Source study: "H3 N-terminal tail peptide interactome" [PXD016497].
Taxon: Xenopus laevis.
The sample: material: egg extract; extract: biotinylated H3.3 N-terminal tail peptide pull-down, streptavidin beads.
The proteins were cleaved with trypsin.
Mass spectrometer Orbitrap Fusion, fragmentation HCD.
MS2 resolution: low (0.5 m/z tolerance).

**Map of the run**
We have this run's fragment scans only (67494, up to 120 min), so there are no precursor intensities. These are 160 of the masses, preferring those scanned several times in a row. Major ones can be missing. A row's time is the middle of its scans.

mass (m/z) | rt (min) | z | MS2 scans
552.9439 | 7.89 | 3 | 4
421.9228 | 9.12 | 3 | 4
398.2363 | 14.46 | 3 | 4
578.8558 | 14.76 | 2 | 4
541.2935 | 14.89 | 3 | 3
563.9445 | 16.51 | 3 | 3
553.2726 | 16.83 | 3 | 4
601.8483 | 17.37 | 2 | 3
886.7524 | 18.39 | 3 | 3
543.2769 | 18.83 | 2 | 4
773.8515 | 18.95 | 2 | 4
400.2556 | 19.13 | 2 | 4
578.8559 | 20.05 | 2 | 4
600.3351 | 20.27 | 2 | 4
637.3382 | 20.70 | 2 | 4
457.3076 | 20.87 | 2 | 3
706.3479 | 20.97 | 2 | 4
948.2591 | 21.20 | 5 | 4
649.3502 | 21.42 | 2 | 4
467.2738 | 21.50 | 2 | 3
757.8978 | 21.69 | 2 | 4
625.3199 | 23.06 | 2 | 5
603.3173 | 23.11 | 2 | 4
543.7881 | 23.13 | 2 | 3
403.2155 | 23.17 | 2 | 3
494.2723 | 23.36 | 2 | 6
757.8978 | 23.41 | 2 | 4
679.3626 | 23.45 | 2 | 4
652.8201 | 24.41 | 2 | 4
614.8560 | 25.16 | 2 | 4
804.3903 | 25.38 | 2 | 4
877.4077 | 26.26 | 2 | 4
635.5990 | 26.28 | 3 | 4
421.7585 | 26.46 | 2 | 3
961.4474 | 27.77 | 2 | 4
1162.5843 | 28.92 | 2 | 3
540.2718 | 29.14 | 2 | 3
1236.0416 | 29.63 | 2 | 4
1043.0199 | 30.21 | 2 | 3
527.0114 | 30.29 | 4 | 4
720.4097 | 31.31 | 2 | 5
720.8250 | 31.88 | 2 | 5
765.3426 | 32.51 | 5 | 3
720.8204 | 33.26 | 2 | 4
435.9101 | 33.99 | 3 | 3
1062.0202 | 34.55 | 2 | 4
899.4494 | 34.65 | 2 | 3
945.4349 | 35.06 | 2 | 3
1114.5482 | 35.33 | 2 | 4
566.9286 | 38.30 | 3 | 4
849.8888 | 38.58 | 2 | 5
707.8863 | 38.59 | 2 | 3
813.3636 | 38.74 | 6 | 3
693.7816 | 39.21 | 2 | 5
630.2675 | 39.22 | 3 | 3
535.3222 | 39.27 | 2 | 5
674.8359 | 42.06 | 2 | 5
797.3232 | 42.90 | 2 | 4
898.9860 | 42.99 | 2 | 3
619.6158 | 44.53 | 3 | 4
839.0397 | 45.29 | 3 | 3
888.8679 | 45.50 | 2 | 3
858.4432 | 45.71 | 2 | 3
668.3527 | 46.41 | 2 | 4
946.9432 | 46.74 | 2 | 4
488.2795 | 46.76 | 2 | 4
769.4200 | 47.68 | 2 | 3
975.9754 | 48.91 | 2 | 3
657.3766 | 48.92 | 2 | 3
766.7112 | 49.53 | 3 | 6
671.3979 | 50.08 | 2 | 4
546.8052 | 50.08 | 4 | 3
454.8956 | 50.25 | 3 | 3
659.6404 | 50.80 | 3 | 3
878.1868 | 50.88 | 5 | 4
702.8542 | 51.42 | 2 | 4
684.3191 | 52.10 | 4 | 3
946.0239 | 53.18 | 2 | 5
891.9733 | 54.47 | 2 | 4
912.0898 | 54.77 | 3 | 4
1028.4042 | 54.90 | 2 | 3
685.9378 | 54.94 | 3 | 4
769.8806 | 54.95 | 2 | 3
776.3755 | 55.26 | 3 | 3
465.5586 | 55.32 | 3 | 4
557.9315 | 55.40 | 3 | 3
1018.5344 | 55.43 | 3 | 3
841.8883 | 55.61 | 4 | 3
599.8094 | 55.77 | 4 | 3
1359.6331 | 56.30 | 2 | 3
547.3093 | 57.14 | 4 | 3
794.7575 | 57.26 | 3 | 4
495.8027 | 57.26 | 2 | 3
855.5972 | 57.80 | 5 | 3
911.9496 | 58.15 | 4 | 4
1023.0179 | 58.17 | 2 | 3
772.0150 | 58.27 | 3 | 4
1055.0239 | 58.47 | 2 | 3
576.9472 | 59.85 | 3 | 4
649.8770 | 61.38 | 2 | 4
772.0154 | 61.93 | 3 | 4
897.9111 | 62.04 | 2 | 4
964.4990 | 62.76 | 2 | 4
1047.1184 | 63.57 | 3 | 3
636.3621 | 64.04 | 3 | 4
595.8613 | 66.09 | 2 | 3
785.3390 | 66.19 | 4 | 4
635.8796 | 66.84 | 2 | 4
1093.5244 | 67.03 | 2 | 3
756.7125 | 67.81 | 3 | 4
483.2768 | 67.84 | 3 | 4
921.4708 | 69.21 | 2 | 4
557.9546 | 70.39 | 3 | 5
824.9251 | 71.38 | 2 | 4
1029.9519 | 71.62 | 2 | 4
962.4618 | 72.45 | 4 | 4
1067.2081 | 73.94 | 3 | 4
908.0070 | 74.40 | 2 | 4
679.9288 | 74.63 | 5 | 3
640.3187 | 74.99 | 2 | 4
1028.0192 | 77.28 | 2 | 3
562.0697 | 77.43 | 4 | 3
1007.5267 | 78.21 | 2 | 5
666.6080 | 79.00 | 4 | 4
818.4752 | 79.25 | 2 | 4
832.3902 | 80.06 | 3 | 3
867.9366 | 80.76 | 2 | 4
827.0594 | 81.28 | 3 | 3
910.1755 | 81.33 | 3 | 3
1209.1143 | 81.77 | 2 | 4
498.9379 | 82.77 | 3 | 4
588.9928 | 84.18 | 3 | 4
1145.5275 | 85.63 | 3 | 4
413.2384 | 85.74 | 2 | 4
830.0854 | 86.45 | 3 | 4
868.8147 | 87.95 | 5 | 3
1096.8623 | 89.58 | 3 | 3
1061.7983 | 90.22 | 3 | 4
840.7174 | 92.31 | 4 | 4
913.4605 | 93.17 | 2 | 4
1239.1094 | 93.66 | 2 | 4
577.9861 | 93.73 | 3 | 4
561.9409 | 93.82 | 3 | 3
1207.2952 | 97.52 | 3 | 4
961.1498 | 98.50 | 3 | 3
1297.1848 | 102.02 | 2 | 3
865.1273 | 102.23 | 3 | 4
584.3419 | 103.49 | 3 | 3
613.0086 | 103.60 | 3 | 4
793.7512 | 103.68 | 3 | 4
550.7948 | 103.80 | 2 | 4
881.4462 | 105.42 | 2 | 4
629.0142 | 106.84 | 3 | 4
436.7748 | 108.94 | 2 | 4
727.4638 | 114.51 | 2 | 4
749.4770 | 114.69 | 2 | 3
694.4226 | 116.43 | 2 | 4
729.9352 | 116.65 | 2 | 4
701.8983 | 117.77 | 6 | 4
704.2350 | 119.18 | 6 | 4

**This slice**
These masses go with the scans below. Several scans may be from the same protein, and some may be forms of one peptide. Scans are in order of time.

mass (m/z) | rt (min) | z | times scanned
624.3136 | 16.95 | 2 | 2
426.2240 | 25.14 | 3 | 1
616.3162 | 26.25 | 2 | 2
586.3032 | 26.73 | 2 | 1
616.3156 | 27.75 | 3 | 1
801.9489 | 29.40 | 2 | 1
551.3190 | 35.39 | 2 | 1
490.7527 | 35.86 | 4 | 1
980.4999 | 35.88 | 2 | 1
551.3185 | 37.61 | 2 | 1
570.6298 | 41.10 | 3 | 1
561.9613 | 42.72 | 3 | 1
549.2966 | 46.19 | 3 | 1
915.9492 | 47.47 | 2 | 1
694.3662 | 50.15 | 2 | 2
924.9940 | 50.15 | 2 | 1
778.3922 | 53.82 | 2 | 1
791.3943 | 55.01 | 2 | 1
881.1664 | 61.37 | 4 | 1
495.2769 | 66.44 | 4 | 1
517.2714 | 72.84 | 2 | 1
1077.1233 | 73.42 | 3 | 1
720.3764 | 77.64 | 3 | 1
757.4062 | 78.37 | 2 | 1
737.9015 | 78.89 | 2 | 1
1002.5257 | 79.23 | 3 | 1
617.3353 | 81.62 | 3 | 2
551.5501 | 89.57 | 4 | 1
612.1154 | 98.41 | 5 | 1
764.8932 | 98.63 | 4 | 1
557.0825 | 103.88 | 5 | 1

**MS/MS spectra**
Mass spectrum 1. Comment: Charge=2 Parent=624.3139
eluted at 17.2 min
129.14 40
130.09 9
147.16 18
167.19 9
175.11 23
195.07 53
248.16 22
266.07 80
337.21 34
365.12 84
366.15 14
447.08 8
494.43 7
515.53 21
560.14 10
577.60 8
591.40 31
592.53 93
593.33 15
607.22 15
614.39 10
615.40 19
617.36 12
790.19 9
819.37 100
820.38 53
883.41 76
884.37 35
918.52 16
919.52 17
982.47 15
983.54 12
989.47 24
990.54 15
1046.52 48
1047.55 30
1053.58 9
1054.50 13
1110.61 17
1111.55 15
Interpretation: HGAVPLSTYM[+15.9949]R
Posterior probability: 0.99
Source protein: Large ribosomal subunit protein eL21 (rpl21.L, Q7SZB3)
Fragment ions:
167.19,a2
175.11,y1
195.07,b2
248.16,b3-H2O
266.07,b3
337.21,y5²⁺ or a4
365.12,b4
366.15,b4 isotope
615.40,prec-H2O²⁺
883.41,y7
884.37,y7 isotope
982.47,y8
983.54,y8 isotope
1053.58,y9
1110.61,y10
1111.55,y10 isotope

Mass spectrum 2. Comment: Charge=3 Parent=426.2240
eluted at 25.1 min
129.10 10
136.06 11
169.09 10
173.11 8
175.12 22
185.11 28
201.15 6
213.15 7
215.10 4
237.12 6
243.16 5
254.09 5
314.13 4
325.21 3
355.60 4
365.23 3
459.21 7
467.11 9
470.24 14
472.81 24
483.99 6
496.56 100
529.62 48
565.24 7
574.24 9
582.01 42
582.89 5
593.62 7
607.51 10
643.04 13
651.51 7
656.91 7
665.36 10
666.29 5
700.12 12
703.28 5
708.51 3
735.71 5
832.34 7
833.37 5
Interpretation: MSLIEEDGVKR
Posterior probability: 0.99
Source protein: Alpha-1,4 glucan phosphorylase (pygl.S, Q63ZG6)
Fragment ions:
175.12,y1
314.13,b3-H2O
459.21,y4
529.62,y9²⁺
574.24,y5 or b5
832.34,y7
833.37,y7 isotope

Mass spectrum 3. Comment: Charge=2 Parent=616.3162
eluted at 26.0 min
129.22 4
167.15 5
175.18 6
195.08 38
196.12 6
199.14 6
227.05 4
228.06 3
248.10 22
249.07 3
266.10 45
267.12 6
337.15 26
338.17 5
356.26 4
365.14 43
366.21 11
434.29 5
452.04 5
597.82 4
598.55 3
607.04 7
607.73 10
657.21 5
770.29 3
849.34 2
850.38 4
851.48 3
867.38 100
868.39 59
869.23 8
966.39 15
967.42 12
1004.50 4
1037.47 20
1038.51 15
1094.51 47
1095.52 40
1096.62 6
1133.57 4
Compared with scan 1, the neutral mass is about 16.00 Da lighter. Recurring here: scan 1's b2, b3, b4 and y1. Shifted by that mass: that scan's y7 to 867.38, y8 to 966.39, y9 to 1037.47, y10 to 1094.51.
Interpretation: HGAVPLSTYMR
Posterior probability: 0.99
Source protein: Large ribosomal subunit protein eL21 (rpl21.L, Q7SZB3)
Fragment ions:
167.15,a2
175.18,y1
195.08,b2
248.10,b3-H2O
266.10,b3
337.15,a4
365.14,b4
366.21,b4 isotope
657.21,y5
770.29,y6
849.34,y7-H2O
850.38,y7-NH3
851.48,y7-NH3 isotope
867.38,y7
868.39,y7 isotope
966.39,y8
1037.47,y9
1038.51,y9 isotope
1094.51,y10
1095.52,y10 isotope

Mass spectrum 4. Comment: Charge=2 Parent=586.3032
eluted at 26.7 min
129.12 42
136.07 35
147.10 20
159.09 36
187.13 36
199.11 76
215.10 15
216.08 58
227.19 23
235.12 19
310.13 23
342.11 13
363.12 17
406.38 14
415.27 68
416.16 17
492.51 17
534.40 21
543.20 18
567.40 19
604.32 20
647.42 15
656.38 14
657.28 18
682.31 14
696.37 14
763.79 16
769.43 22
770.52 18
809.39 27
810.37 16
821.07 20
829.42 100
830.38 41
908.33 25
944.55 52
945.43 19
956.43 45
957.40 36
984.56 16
Interpretation: SQFLEKEYK
Posterior probability: 0.99
Source protein: Alpha-1,4 glucan phosphorylase (pygl.S, Q63ZG6)
Fragment ions:
129.12,y1-H2O
136.07,immonium Y
147.10,y1
199.11,b2-NH3
216.08,b2
310.13,y2
363.12,b3
567.40,y4
696.37,y5
809.39,y6
810.37,y6 isotope
956.43,y7

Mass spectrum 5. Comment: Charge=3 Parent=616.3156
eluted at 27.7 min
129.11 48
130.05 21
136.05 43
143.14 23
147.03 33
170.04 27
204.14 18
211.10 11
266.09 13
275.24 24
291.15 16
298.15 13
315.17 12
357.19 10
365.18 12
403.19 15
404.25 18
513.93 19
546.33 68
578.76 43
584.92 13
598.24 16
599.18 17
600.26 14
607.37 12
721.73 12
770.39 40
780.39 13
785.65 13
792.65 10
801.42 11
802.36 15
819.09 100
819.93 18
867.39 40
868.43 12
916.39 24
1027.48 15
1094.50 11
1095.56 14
Interpretation: IPPPNEPRDVVDDAGAGK
Posterior probability: 0.99
Source protein: Alpha-1,4 glucan phosphorylase (pygl.S, Q63ZG6)
Fragment ions:
129.11,y1-H2O
147.03,y1
204.14,y2
211.10,b2
275.24,y3
315.17,y4-NH3
403.19,y5
513.93,y15³⁺
546.33,y16³⁺
578.76,y17³⁺
721.73,y14²⁺
770.39,y15²⁺
819.09,y16²⁺
867.39,y17²⁺

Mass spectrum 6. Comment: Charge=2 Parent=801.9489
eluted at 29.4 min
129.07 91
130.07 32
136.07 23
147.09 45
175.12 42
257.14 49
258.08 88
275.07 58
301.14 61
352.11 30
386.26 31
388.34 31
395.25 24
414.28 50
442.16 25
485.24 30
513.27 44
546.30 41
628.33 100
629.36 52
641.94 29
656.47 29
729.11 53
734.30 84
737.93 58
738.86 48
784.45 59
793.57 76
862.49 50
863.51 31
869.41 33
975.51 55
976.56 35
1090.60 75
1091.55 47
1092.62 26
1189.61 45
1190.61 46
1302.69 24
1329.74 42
Interpretation: KGDIVDIKGMGTIQK
Posterior probability: 0.99
Source protein: Large ribosomal subunit protein eL21 (rpl21.L, Q7SZB3)
Fragment ions:
129.07,y1-H2O
147.09,y1
257.14,y2-H2O
275.07,y2
301.14,b3
386.26,a4
388.34,y3
414.28,b4
485.24,a5
513.27,b5
546.30,y5
628.33,b6
629.36,b6 isotope
729.11,b14²⁺ or y14-H2O²⁺
734.30,y7
737.93,y14²⁺
862.49,y8
863.51,y8 isotope
869.41,b8
975.51,y9
976.56,y9 isotope
1090.60,y10
1091.55,y10 isotope
1189.61,y11
1302.69,y12

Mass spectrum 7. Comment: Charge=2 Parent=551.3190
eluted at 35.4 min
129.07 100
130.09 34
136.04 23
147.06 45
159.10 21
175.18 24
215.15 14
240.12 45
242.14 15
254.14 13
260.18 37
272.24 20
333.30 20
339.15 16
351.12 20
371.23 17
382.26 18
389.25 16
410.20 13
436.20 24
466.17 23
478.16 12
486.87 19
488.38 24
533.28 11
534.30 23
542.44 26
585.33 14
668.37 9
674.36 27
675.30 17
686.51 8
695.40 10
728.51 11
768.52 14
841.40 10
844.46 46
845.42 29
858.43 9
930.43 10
Interpretation: EKGLWVELK
Posterior probability: 0.50
Not ruled out: EKGIWVELK, 0.50
The I/L forms fit the peaks equally well.
Source protein: Large ribosomal subunit protein eL21 (rpl21.L, Q7SZB3)
Fragment ions, taking the likeliest candidate:
129.07,y1-H2O
147.06,y1
159.10,immonium W
240.12,b2-H2O
242.14,y2-H2O
260.18,y2
371.23,y3-H2O
389.25,y3
410.20,b4-H2O
486.87,y8²⁺
488.38,y4
542.44,prec-H2O²⁺
674.36,y5
695.40,b6-H2O
844.46,y7
845.42,y7 isotope

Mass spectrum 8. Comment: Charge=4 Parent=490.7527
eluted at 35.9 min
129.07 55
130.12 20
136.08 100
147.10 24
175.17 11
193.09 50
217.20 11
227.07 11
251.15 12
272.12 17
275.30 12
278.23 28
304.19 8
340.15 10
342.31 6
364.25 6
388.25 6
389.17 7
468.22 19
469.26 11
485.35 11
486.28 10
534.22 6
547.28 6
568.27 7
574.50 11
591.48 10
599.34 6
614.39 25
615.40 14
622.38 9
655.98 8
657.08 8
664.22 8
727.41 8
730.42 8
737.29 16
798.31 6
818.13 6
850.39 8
Interpretation: GYNANEYYEKLPELKK with an M+1 precursor
Posterior probability: 0.85
Source protein: Alpha-1,4 glucan phosphorylase (pygl.S, Q63ZG6)
Fragment ions:
129.07,y1-H2O
136.08,immonium Y
147.10,y1
193.09,a2
275.30,y2
364.25,y6²⁺
389.17,b4-NH3
574.50,y9²⁺
614.39,y5
655.98,y10²⁺
727.41,y6

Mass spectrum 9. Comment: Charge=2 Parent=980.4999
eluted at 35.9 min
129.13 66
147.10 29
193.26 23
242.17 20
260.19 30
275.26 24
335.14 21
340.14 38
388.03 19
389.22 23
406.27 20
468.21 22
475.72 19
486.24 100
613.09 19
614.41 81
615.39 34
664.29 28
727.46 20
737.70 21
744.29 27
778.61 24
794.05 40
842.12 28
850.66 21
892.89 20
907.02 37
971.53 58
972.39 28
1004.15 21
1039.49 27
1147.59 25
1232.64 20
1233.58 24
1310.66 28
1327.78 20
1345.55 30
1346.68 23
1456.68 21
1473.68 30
Interpretation: GYNANEYYEKLPELKK with an M+1 precursor
Posterior probability: 0.60
Not ruled out: KGYNANEYYEKLPELK with an M+1 precursor, 0.35
Different peptides fit this precursor.
Source protein: Alpha-1,4 glucan phosphorylase (pygl.S, Q63ZG6), if the peptide is right
Fragment ions, taking the likeliest candidate:
129.13,y1-H2O
147.10,y1
275.26,y2
335.14,b3
389.22,b4-NH3
406.27,b4
614.41,y5
615.39,y5 isotope
727.46,y6
907.02,b15²⁺
1147.59,y9
1232.64,b10
1310.66,y10
1345.55,b11
1346.68,b11 isotope

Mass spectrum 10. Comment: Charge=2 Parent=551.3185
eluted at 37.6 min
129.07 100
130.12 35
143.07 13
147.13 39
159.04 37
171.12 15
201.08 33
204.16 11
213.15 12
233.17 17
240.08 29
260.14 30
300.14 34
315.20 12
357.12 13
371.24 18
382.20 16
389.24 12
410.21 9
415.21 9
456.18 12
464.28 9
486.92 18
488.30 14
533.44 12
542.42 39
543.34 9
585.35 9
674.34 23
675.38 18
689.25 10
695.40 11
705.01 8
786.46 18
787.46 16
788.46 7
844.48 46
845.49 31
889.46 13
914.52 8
Interpretation: EKGLWVELK
Posterior probability: 0.50
Not ruled out: EKGIWVELK, 0.50
The I/L forms fit the peaks equally well.
Source protein: Large ribosomal subunit protein eL21 (rpl21.L, Q7SZB3)
Fragment ions, taking the likeliest candidate:
129.07,y1-H2O
147.13,y1
159.04,immonium W
240.08,b2-H2O
260.14,y2
315.20,b3
371.24,y3-H2O
389.24,y3
410.21,b4-H2O
486.92,y8²⁺
488.30,y4
542.42,prec-H2O²⁺
674.34,y5
695.40,b6-H2O
787.46,y6
788.46,y6 isotope
844.48,y7
845.49,y7 isotope

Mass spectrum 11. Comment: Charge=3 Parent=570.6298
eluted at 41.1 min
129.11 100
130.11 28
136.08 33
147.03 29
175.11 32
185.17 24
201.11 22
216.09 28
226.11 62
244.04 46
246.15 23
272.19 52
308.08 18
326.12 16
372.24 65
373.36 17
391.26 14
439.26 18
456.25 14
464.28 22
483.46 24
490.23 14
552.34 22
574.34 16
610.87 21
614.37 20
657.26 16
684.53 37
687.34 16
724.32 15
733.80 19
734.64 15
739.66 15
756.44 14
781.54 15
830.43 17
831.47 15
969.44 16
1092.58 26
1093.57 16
Interpretation: NEVFKDFSELEPKK
Posterior probability: 0.99
Source protein: Alpha-1,4 glucan phosphorylase (pygl.S, Q63ZG6)
Fragment ions:
129.11,y1-H2O
147.03,y1
216.09,a2
226.11,b2-H2O
244.04,b2
326.12,b3-NH3
372.24,y3
373.36,y3 isotope
490.23,b4
610.87,y10²⁺
614.37,y5
684.53,y11²⁺
733.80,y12²⁺
830.43,y7
1092.58,y9
1093.57,y9 isotope

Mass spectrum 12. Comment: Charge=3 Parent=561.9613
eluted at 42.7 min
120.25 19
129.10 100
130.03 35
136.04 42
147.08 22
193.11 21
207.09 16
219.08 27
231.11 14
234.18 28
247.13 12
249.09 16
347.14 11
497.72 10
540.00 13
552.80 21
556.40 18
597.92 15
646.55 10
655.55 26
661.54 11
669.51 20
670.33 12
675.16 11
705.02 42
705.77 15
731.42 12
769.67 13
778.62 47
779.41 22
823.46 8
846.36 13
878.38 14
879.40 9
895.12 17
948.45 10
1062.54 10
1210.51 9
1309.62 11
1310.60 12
Interpretation: KFVDDNSFIRDISK
Posterior probability: 0.99
Source protein: Alpha-1,4 glucan phosphorylase (pygl.S, Q63ZG6)
Fragment ions:
120.25,immonium F
129.10,y1-H2O
147.08,y1
234.18,y2
347.14,y3
597.92,y10²⁺
655.55,y11²⁺
669.51,b11²⁺
705.02,y12²⁺
731.42,y6
769.67,b13²⁺ or y13-H2O²⁺
778.62,y13²⁺
878.38,y7
879.40,y7 isotope
948.45,y8-NH3
1062.54,y9-NH3
1309.62,y11

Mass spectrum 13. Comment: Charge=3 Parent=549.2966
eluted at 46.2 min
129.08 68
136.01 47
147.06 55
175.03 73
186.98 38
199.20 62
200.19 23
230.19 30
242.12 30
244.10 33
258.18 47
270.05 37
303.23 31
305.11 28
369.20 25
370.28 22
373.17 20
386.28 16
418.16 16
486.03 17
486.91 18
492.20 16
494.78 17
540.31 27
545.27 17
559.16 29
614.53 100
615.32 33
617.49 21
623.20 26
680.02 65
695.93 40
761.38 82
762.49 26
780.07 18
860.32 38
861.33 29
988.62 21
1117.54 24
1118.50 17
Interpretation: SSLLQEQVSELEKR
Posterior probability: 0.99
Source protein: Centrosomal protein of 85 kDa isoform X1 (cep85.L, A0A1L8HED1)
Fragment ions:
147.06,a2
175.03,b2 or y1
303.23,y2
373.17,a4 or y9³⁺
486.91,b9²⁺
494.78,y8²⁺
545.27,y4
559.16,y9²⁺
623.20,y10²⁺
680.02,y11²⁺
761.38,y6
762.49,y6 isotope
780.07,y13²⁺
860.32,y7
988.62,y8
1117.54,y9
1118.50,y9 isotope

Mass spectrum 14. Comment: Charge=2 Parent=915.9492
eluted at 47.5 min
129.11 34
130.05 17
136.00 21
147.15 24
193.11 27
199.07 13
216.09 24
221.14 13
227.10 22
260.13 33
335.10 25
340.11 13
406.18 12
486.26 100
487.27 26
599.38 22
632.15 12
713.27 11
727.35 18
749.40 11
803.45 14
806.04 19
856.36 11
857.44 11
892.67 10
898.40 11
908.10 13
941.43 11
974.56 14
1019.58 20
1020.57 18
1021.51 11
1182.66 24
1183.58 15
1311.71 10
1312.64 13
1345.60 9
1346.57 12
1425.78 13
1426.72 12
Interpretation: GYNANEYYEKLPELK
Posterior probability: 0.99
Source protein: Alpha-1,4 glucan phosphorylase (pygl.S, Q63ZG6)
Fragment ions:
129.11,y1-H2O
136.00,immonium Y
147.15,y1
193.11,a2
221.14,b2
260.13,y2
335.10,b3
406.18,b4
486.26,y4
487.27,y4 isotope
599.38,y5
632.15,b6-NH3
727.35,y6
806.04,y13²⁺
1019.58,y8
1182.66,y9
1183.58,y9 isotope
1311.71,y10
1345.60,b11
1425.78,y11
1426.72,y11 isotope

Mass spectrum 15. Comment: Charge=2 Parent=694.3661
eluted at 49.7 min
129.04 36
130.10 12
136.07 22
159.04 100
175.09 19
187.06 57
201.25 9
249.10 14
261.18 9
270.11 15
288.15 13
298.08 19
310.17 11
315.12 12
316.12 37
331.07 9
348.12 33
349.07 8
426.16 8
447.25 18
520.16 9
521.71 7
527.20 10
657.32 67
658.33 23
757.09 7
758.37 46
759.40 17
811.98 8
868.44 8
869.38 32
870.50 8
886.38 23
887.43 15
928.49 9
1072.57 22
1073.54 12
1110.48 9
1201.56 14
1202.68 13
Interpretation: SVEWQTPLVSNK
Posterior probability: 0.99
Source protein: Centrosomal protein of 85 kDa isoform X1 (cep85.L, A0A1L8HED1)
Fragment ions:
129.04,y1-H2O
187.06,b2
261.18,y2
288.15,a3
298.08,b3-H2O
316.12,b3
331.07,y3-NH3
348.12,y3
447.25,y4
657.32,y6
658.33,y6 isotope
758.37,y7
759.40,y7 isotope
868.44,y8-H2O
869.38,y8-NH3
870.50,y8-NH3 isotope
886.38,y8
887.43,y8 isotope
1072.57,y9
1073.54,y9 isotope
1110.48,b10-NH3
1201.56,y10
1202.68,y10 isotope

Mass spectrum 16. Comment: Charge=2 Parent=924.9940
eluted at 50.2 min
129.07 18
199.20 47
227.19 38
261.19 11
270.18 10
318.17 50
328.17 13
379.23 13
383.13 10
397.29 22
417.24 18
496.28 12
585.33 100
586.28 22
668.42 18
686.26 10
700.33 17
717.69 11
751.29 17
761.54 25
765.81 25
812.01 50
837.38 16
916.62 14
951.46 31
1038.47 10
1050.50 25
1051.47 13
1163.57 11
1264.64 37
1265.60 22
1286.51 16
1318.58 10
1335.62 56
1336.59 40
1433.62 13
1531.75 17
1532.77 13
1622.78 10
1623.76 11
Interpretation: LITSVGDIVNHDPAVGNK
Posterior probability: 0.99
Source protein: Alpha-1,4 glucan phosphorylase (pygl.S, Q63ZG6)
Fragment ions:
129.07,y1-H2O
199.20,a2
227.19,b2
261.19,y2
318.17,y3
328.17,b3
397.29,b4-H2O
417.24,y4
496.28,b5-H2O
585.33,y6
586.28,y6 isotope
668.42,b7-H2O or y13²⁺
686.26,b7
700.33,y7
761.54,y15²⁺
812.01,y16²⁺
837.38,y8
951.46,y9
1050.50,y10
1051.47,y10 isotope
1163.57,y11
1264.64,b12
1265.60,b12 isotope
1318.58,y13-NH3
1335.62,y13
1336.59,y13 isotope
1531.75,b15
1532.77,b15 isotope
1622.78,y16
1623.76,y16 isotope

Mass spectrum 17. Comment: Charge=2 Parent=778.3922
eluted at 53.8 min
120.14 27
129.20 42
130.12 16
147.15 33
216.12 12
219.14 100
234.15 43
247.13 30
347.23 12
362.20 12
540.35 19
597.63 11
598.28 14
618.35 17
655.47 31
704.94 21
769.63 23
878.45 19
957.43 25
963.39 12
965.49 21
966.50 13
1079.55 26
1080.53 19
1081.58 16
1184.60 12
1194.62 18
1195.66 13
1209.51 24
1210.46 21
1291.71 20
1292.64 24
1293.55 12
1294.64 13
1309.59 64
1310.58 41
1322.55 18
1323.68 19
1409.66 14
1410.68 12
Against scan 12, the neutral mass is about 128.09 Da lighter. The peaks in common include scan 12's y1, y2, y3, y7, y10²⁺, y11, y11²⁺ and y12²⁺.
Interpretation: FVDDNSFIRDISK
Posterior probability: 0.99
Source protein: Alpha-1,4 glucan phosphorylase (pygl.S, Q63ZG6)
Fragment ions:
129.20,y1-H2O
147.15,y1
216.12,y2-H2O
219.14,a2
234.15,y2
247.13,b2
347.23,y3
362.20,b3
540.35,y9²⁺
598.28,y10²⁺
618.35,y5
655.47,y11²⁺
704.94,y12²⁺
769.63,prec-H2O²⁺
878.45,y7
965.49,y8
966.50,y8 isotope
1079.55,y9
1080.53,y9 isotope
1194.62,y10
1195.66,y10 isotope
1209.51,b10
1210.46,b10 isotope
1292.64,y11-NH3
1293.55,y11-NH3 isotope
1294.64,a11
1309.59,y11
1310.58,y11 isotope
1322.55,b11
1409.66,b12
1410.68,b12 isotope

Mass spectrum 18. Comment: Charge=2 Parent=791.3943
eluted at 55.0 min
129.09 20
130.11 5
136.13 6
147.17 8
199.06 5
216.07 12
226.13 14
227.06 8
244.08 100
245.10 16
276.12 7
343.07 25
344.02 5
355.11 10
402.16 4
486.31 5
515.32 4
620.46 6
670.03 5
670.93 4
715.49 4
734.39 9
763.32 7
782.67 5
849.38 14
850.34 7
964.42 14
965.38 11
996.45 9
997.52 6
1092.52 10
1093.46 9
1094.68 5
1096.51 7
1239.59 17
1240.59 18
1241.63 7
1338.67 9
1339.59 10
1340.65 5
Compared with scan 11, this peptide measures about 128.09 Da lighter. Recurring here: scan 11's y1. Shifted by that mass, divided by the ion's charge: that scan's y5 to 486.31 (y4 here), y9 to 964.42 (y8 here), y11²⁺ to 620.46 (y10²⁺ here).
Interpretation: NEVFKDFSELEPK
Posterior probability: 0.99
Source protein: Alpha-1,4 glucan phosphorylase (pygl.S, Q63ZG6)
Fragment ions:
129.09,y1-H2O
147.17,y1
216.07,a2
226.13,y2-H2O or b2-H2O
244.08,b2 or y2
343.07,b3
355.11,y3-H2O
486.31,y4
620.46,y10²⁺
734.39,y12²⁺
849.38,y7
850.34,y7 isotope
964.42,y8
965.38,y8 isotope
1092.52,y9
1096.51,b9
1239.59,y10
1338.67,y11

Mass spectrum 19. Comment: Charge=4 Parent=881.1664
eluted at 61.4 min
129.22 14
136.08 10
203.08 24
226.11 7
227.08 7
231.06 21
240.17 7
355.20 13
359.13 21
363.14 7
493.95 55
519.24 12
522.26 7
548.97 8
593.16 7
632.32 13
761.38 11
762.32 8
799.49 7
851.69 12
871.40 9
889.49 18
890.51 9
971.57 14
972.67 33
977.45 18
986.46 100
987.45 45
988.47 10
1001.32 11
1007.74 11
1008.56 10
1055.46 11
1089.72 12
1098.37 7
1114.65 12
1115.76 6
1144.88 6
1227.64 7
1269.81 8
Interpretation: TEQYAPYQNSHGWKPEQYSLQPGAEISAWR
Posterior probability: 0.90
Source protein: Centrosomal protein of 85 kDa isoform X1 (cep85.L, A0A1L8HED1)
Fragment ions:
136.08,immonium Y
203.08,a2
231.06,b2
359.13,b3
493.95,y9²⁺
519.24,y4
522.26,b4
593.16,b5
632.32,y5
761.38,y6
871.40,y8-H2O
889.49,y8
890.51,y8 isotope
977.45,y25³⁺
986.46,y9
987.45,y9 isotope
1055.46,y27³⁺
1114.65,y10
1115.76,y10 isotope
1227.64,y11

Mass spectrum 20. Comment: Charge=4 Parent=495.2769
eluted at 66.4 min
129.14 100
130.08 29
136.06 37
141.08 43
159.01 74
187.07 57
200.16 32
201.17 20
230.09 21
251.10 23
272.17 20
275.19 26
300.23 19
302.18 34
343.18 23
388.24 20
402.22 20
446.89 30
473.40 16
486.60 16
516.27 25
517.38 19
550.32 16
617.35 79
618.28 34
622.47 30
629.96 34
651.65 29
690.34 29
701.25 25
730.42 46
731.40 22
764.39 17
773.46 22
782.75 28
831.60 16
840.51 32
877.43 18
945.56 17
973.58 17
Interpretation: IGEDYVKDLSQLTQLKK
Posterior probability: 0.99
Source protein: Alpha-1,4 glucan phosphorylase (pygl.S, Q63ZG6)
Fragment ions:
129.14,y1-H2O
136.06,immonium Y
272.17,a3
275.19,y2
300.23,b3
388.24,y3
473.40,y8²⁺
516.27,y4
617.35,y5
618.28,y5 isotope
622.47,y16³⁺
651.65,y11²⁺
701.25,y12²⁺
730.42,y6
731.40,y6 isotope
773.46,y13-H2O²⁺
782.75,y13²⁺
945.56,y8

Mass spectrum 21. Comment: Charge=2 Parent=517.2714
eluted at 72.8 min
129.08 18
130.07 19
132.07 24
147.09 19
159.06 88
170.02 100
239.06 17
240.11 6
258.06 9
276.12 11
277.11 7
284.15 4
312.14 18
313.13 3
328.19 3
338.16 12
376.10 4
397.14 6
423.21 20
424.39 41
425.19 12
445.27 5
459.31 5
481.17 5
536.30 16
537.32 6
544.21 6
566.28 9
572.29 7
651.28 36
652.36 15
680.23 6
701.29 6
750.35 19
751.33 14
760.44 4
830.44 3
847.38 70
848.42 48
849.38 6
Interpretation: WPVDLFEK
Posterior probability: 0.99
Source protein: Alpha-1,4 glucan phosphorylase (pygl.S, Q63ZG6)
Fragment ions:
129.08,y1-H2O
130.07,y1-NH3
147.09,y1
258.06,y2-H2O
276.12,y2
284.15,b2
423.21,y3
424.39,y7²⁺
481.17,b4-NH3
536.30,y4
537.32,y4 isotope
651.28,y5
652.36,y5 isotope
750.35,y6
830.44,y7-NH3
847.38,y7
848.42,y7 isotope

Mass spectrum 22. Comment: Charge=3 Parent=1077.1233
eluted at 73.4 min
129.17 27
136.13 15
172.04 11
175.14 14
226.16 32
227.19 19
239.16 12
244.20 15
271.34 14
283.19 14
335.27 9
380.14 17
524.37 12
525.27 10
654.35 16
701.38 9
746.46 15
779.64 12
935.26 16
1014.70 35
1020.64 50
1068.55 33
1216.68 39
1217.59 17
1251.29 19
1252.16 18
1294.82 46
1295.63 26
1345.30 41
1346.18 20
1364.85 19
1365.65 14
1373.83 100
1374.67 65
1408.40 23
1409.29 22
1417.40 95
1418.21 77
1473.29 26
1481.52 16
Interpretation: GGGPQSGTSCPEGM[+15.9949]ED[-18.0106]FCNASGNMTFQPIRR
Posterior probability: 0.15
Not ruled out: GGGPQSGTSCPEGM[+15.9949]EDFCNASGNMT[-18.0106]FQPIRR, 0.10; GGGPQSGTSCPE[-18.0106]GMEDFCNASGNM[+15.9949]TFQPIRR, 0.05
Localization is not certain.
Source protein: Centrosomal protein of 85 kDa isoform X1 (cep85.L, A0A1L8HED1), if the peptide is right
Fragment ions, taking the likeliest candidate:
172.04,b3
175.14,y1
271.34,y4²⁺ or b7²⁺
335.27,y5²⁺
380.14,b5-NH3
701.38,a9
746.46,y13²⁺
1251.29,y22²⁺
1294.82,y23²⁺
1345.30,y24²⁺ or b27²⁺
1364.85,y25-H2O²⁺
1373.83,y25²⁺
1417.40,y26²⁺
1481.52,y27²⁺

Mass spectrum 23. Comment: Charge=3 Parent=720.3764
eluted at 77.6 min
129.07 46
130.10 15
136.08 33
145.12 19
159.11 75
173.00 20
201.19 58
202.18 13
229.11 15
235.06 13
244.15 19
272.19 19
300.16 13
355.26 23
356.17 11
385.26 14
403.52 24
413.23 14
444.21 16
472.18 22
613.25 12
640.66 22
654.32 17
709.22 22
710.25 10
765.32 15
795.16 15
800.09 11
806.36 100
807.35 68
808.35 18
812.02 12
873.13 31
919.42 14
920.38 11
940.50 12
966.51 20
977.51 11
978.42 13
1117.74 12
Interpretation: DIWGVEPSDLKIPPPNEPR
Posterior probability: 0.99
Source protein: Alpha-1,4 glucan phosphorylase (pygl.S, Q63ZG6)
Fragment ions:
159.11,immonium W
201.19,a2 or y3²⁺
229.11,b2
272.19,y2
355.26,y6²⁺
444.21,a4
472.18,b4
709.22,y6
710.25,y6 isotope
795.16,y14²⁺
806.36,y7
873.13,y16²⁺
919.42,y8

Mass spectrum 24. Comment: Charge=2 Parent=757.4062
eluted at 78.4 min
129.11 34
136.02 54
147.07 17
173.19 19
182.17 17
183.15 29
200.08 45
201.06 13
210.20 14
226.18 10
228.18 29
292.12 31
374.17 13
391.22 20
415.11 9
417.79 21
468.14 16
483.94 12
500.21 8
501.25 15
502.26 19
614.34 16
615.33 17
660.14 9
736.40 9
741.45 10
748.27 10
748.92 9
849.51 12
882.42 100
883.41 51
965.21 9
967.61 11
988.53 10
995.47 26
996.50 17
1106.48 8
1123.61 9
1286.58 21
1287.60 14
Interpretation: QVYQLPGLFSYAK
Posterior probability: 0.99
Source protein: MGC64562 protein (mtch2.L, Q9I905)
Fragment ions:
129.11,y1-H2O
136.02,immonium Y
147.07,y1
200.08,a2
210.20,b2-H2O
228.18,b2
374.17,b3-NH3
391.22,b3
468.14,y4
501.25,b4-H2O
502.26,b4-NH3
614.34,b5-H2O
615.33,y5 or b5-NH3
748.27,prec-H2O²⁺
882.42,y8
883.41,y8 isotope
995.47,y9
996.50,y9 isotope
1106.48,y10-NH3
1123.61,y10
1286.58,y11
1287.60,y11 isotope

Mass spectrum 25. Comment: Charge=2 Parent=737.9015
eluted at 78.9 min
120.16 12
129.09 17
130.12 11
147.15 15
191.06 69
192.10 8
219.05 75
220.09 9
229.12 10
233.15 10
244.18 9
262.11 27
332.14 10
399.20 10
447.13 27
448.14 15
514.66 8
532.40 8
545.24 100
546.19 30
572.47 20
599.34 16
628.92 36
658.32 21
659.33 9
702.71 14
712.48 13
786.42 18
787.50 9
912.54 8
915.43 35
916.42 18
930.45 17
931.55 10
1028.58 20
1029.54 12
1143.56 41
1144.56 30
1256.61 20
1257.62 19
Interpretation: AFLDIEKLPWDK
Posterior probability: 0.99
Source protein: Alpha-1,4 glucan phosphorylase (pygl.S, Q63ZG6)
Fragment ions:
120.16,immonium F
129.09,y1-H2O
147.15,y1
191.06,a2
219.05,b2
244.18,y2-H2O
262.11,y2
332.14,b3
447.13,b4
448.14,y3
514.66,y8²⁺ or b9²⁺
532.40,a5
545.24,y4
546.19,y4 isotope
572.47,y9²⁺
628.92,y10²⁺
658.32,y5
659.33,y5 isotope
786.42,y6
787.50,y6 isotope
912.54,b8-H2O
915.43,y7
916.42,y7 isotope
930.45,b8
931.55,b8 isotope
1028.58,y8
1029.54,y8 isotope
1143.56,y9
1144.56,y9 isotope
1256.61,y10
1257.62,y10 isotope

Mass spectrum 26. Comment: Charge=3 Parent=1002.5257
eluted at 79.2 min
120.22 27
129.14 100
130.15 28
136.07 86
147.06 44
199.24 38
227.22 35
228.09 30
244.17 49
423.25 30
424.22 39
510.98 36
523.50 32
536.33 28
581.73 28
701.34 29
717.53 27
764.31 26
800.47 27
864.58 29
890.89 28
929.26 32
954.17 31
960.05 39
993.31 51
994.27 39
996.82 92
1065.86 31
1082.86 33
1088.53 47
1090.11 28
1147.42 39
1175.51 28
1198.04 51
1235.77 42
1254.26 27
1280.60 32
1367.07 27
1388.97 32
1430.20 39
Interpretation: KTFAYTNHTVLPEALERWPVDLFEK with an M+1 precursor
Posterior probability: 0.50
Not ruled out: KTFAYTN[+0.9840]HTVLPEALERWPVDLFEK, 0.35
A deamidated peptide is hard to tell from a heavier isotope of the unmodified one.
Source protein: Alpha-1,4 glucan phosphorylase (pygl.S, Q63ZG6)
Fragment ions, taking the likeliest candidate:
120.22,immonium F
129.14,y1-H2O
136.07,immonium Y
147.06,y1
423.25,y3
424.22,y7²⁺
536.33,y4
1090.11,y18²⁺
1147.42,y19²⁺
1198.04,y20²⁺
1430.20,b24²⁺

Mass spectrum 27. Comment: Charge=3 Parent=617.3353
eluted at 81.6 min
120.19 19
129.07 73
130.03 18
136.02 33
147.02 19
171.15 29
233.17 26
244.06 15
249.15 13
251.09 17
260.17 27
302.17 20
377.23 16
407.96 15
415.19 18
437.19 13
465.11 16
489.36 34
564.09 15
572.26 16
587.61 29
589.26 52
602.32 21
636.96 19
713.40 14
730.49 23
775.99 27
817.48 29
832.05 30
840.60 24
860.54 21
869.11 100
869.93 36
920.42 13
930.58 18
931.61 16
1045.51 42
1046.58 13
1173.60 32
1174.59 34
Against scan 20, this peptide measures about 128.09 Da lighter. Shifted by that mass: that scan's y2 to 147.02 (y1 here), y3 to 260.17 (y2 here), y5 to 489.36 (y4 here), y6 to 602.32 (y5 here), y8 to 817.48 (y7 here).
Interpretation: IGEDYVKDLSQLTQLK
Posterior probability: 0.99
Source protein: Alpha-1,4 glucan phosphorylase (pygl.S, Q63ZG6)
Fragment ions:
129.07,y1-H2O
136.02,immonium Y
147.02,y1
171.15,b2
260.17,y2
415.19,b4
489.36,y4
587.61,y10²⁺
602.32,y5
636.96,y11²⁺
713.40,y6-NH3
730.49,y6
775.99,y13²⁺
817.48,y7
840.60,y14²⁺
869.11,y15²⁺
920.42,b8
930.58,y8
1045.51,y9
1046.58,y9 isotope
1173.60,y10

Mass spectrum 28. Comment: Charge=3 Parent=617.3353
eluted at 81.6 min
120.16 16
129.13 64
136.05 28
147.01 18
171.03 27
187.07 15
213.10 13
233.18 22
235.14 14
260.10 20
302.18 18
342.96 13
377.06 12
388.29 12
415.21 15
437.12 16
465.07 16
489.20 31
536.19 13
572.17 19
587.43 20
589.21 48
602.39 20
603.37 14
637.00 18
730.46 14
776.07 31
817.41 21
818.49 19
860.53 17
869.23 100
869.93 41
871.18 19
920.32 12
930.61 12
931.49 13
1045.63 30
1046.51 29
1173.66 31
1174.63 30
Same precursor as scan 27 and at about the same time. Shared peaks include scan 27's y7, y8, y9, y10, y10²⁺, y11²⁺, y13²⁺ and y15²⁺.
Interpretation: IGEDYVKDLSQLTQLK
Posterior probability: 0.99
Source protein: Alpha-1,4 glucan phosphorylase (pygl.S, Q63ZG6)
Fragment ions:
129.13,y1-H2O
136.05,immonium Y
147.01,y1
171.03,b2
260.10,y2
388.29,y3
415.21,b4
489.20,y4
587.43,y10²⁺
602.39,y5
637.00,y11²⁺
730.46,y6
776.07,y13²⁺
817.41,y7
869.23,y15²⁺
920.32,b8
930.61,y8
1045.63,y9
1173.66,y10

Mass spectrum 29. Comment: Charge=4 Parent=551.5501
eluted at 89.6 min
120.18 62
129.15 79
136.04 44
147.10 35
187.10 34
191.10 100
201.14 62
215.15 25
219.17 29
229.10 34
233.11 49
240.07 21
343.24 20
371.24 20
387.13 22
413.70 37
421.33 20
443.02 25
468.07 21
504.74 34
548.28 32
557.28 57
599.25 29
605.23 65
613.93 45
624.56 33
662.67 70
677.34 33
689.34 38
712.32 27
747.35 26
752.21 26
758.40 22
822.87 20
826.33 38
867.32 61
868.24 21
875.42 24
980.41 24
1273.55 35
Compared with scan 25, the neutral mass is about 728.38 Da heavier. Shared peaks include scan 25's b2 and y1. Moved by the same mass: that scan's y4 to 1273.55 (y10 here).
Interpretation: AFLDIEKLPWDKAWEITK
Posterior probability: 0.90
Source protein: Alpha-1,4 glucan phosphorylase (pygl.S, Q63ZG6)
Fragment ions:
120.18,immonium F
129.15,y1-H2O
147.10,y1
191.10,a2
201.14,b2-H2O
219.17,b2
343.24,y3-H2O
387.13,y9-H2O³⁺
662.67,y16³⁺
689.34,b6
747.35,y6
758.40,y12²⁺
822.87,y13²⁺
875.42,y7
1273.55,y10

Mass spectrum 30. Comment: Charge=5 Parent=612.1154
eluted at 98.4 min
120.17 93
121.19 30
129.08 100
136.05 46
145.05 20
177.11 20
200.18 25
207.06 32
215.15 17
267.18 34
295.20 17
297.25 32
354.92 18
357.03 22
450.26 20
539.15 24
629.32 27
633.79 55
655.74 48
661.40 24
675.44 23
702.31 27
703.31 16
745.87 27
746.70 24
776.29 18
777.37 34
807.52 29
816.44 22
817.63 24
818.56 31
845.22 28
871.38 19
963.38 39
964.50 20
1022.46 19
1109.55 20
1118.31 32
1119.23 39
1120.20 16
Interpretation: SGFFSPAKPDLFKDVVNMLFNHDRFK
Posterior probability: 0.90
Source protein: Alpha-1,4 glucan phosphorylase (pygl.S, Q63ZG6)
Fragment ions:
120.17,immonium F
129.08,y1-H2O
145.05,b2
450.26,y3
661.40,y10²⁺ or b18³⁺
702.31,y5
703.31,y5 isotope
745.87,y18³⁺
816.44,y6
963.38,y7
964.50,y7 isotope
1118.31,y18²⁺

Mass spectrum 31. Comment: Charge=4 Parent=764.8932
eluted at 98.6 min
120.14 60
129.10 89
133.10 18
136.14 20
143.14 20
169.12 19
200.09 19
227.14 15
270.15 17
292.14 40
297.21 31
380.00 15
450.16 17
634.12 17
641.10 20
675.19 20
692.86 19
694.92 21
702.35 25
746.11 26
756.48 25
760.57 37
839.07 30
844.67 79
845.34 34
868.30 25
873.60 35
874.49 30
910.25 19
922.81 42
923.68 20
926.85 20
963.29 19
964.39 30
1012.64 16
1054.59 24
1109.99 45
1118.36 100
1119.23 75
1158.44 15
Same neutral mass as scan 30, at another charge and at about the same time. The peaks in common include that scan's y3, y5, y7, y18²⁺ and y18³⁺.
Interpretation: SGFFSPAKPDLFKDVVNMLFNHDRFK
Posterior probability: 0.90
Source protein: Alpha-1,4 glucan phosphorylase (pygl.S, Q63ZG6)
Fragment ions:
120.14,immonium F
129.10,y1-H2O
292.14,b3
450.16,y3
675.19,y16³⁺
702.35,y5
746.11,y18³⁺
844.67,y21³⁺
868.30,b16²⁺
873.60,y22³⁺
922.81,y23³⁺
963.29,y7
1118.36,y18²⁺

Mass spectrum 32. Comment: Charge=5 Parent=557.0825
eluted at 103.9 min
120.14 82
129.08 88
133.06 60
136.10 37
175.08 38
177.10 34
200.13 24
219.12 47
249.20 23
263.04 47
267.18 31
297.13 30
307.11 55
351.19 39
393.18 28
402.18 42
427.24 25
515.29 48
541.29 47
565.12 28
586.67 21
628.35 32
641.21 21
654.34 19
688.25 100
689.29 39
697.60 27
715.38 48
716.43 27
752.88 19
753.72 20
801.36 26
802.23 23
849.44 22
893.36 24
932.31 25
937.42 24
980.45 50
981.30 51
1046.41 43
Compared with scan 30, this peptide measures about 275.16 Da lighter. Moved by the same mass, divided by the ion's charge: that scan's y3 to 175.08 (y1 here), y5 to 427.24 (y3 here), y6 to 541.29 (y4 here), y7 to 688.25 (y5 here), y18²⁺ to 980.45 (y16²⁺ here).
Interpretation: SGFFSPAKPDLFKDVVNMLFNHDR
Posterior probability: 0.90
Source protein: Alpha-1,4 glucan phosphorylase (pygl.S, Q63ZG6)
Fragment ions:
120.14,immonium F
175.08,y1
427.24,y3
541.29,y4
654.34,y16³⁺
688.25,y5
689.29,y5 isotope
752.88,y19³⁺
801.36,y6
932.31,y7
980.45,y16²⁺
1046.41,y8

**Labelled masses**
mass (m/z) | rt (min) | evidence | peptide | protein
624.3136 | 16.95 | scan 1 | HGAVPLSTYM[+15.9949]R | rpl21.L
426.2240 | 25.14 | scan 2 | MSLIEEDGVKR | pygl.S
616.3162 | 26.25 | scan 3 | HGAVPLSTYMR | rpl21.L
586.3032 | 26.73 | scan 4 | SQFLEKEYK | pygl.S
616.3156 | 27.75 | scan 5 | IPPPNEPRDVVDDAGAGK | pygl.S
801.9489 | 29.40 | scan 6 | KGDIVDIKGMGTIQK | rpl21.L
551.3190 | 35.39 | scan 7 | EKGLWVELK (I or L uncertain) | rpl21.L
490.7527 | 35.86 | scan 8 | GYNANEYYEKLPELKK with an M+1 precursor | pygl.S
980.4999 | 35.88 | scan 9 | GYNANEYYEKLPELKK with an M+1 precursor (uncertain) | pygl.S, if the peptide is right
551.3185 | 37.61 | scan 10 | EKGLWVELK (I or L uncertain) | rpl21.L
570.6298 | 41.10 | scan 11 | NEVFKDFSELEPKK | pygl.S
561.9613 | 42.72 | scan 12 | KFVDDNSFIRDISK | pygl.S
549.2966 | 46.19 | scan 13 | SSLLQEQVSELEKR | cep85.L
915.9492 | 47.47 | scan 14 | GYNANEYYEKLPELK | pygl.S
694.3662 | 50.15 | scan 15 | SVEWQTPLVSNK | cep85.L
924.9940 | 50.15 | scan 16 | LITSVGDIVNHDPAVGNK | pygl.S
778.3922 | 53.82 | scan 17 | FVDDNSFIRDISK | pygl.S
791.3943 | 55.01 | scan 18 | NEVFKDFSELEPK | pygl.S
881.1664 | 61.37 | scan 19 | TEQYAPYQNSHGWKPEQYSLQPGAEISAWR | cep85.L
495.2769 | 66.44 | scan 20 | IGEDYVKDLSQLTQLKK | pygl.S
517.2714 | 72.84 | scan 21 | WPVDLFEK | pygl.S
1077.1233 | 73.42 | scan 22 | GGGPQSGTSCPEGM[+15.9949]ED[-18.0106]FCNASGNMTFQPIRR (only a guess) | cep85.L, if the peptide is right
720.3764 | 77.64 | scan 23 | DIWGVEPSDLKIPPPNEPR | pygl.S
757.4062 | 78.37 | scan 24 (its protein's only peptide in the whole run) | QVYQLPGLFSYAK | mtch2.L (rests on one peptide)
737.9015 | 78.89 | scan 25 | AFLDIEKLPWDK | pygl.S
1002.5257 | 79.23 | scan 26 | KTFAYTNHTVLPEALERWPVDLFEK with an M+1 precursor (uncertain) | pygl.S
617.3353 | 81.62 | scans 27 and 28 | IGEDYVKDLSQLTQLK | pygl.S
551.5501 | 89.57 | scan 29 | AFLDIEKLPWDKAWEITK | pygl.S
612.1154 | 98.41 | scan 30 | SGFFSPAKPDLFKDVVNMLFNHDRFK | pygl.S
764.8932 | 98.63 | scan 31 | SGFFSPAKPDLFKDVVNMLFNHDRFK | pygl.S
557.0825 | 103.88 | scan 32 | SGFFSPAKPDLFKDVVNMLFNHDR | pygl.S

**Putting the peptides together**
- Scans 1, 3, 6, 7 and 10: 3 peptides of Large ribosomal subunit protein eL21 (rpl21.L, Q7SZB3). These scans cover residues 22-32, 36-50 and 121-129 of its 160 residues.
- Scans 2, 4, 5, 8, 11, 12, 14, 16, 17, 18, 20, 21, 23, 25, 26, 27, 28, 29, 30, 31 and 32: 19 peptides of Alpha-1,4 glucan phosphorylase (pygl.S, Q63ZG6). These scans cover residues 353-395, 429-439, 466-479, 508-537, 547-555, 623-640, 726-741, 748-773 and 824-852 of its 855 residues. Scan 9 may belong here too.
- Scans 13, 15 and 19: 3 peptides of Centrosomal protein of 85 kDa isoform X1 (cep85.L, A0A1L8HED1). These scans cover residues 26-37, 191-220 and 438-451 of its 706 residues. Scan 22 may belong here too.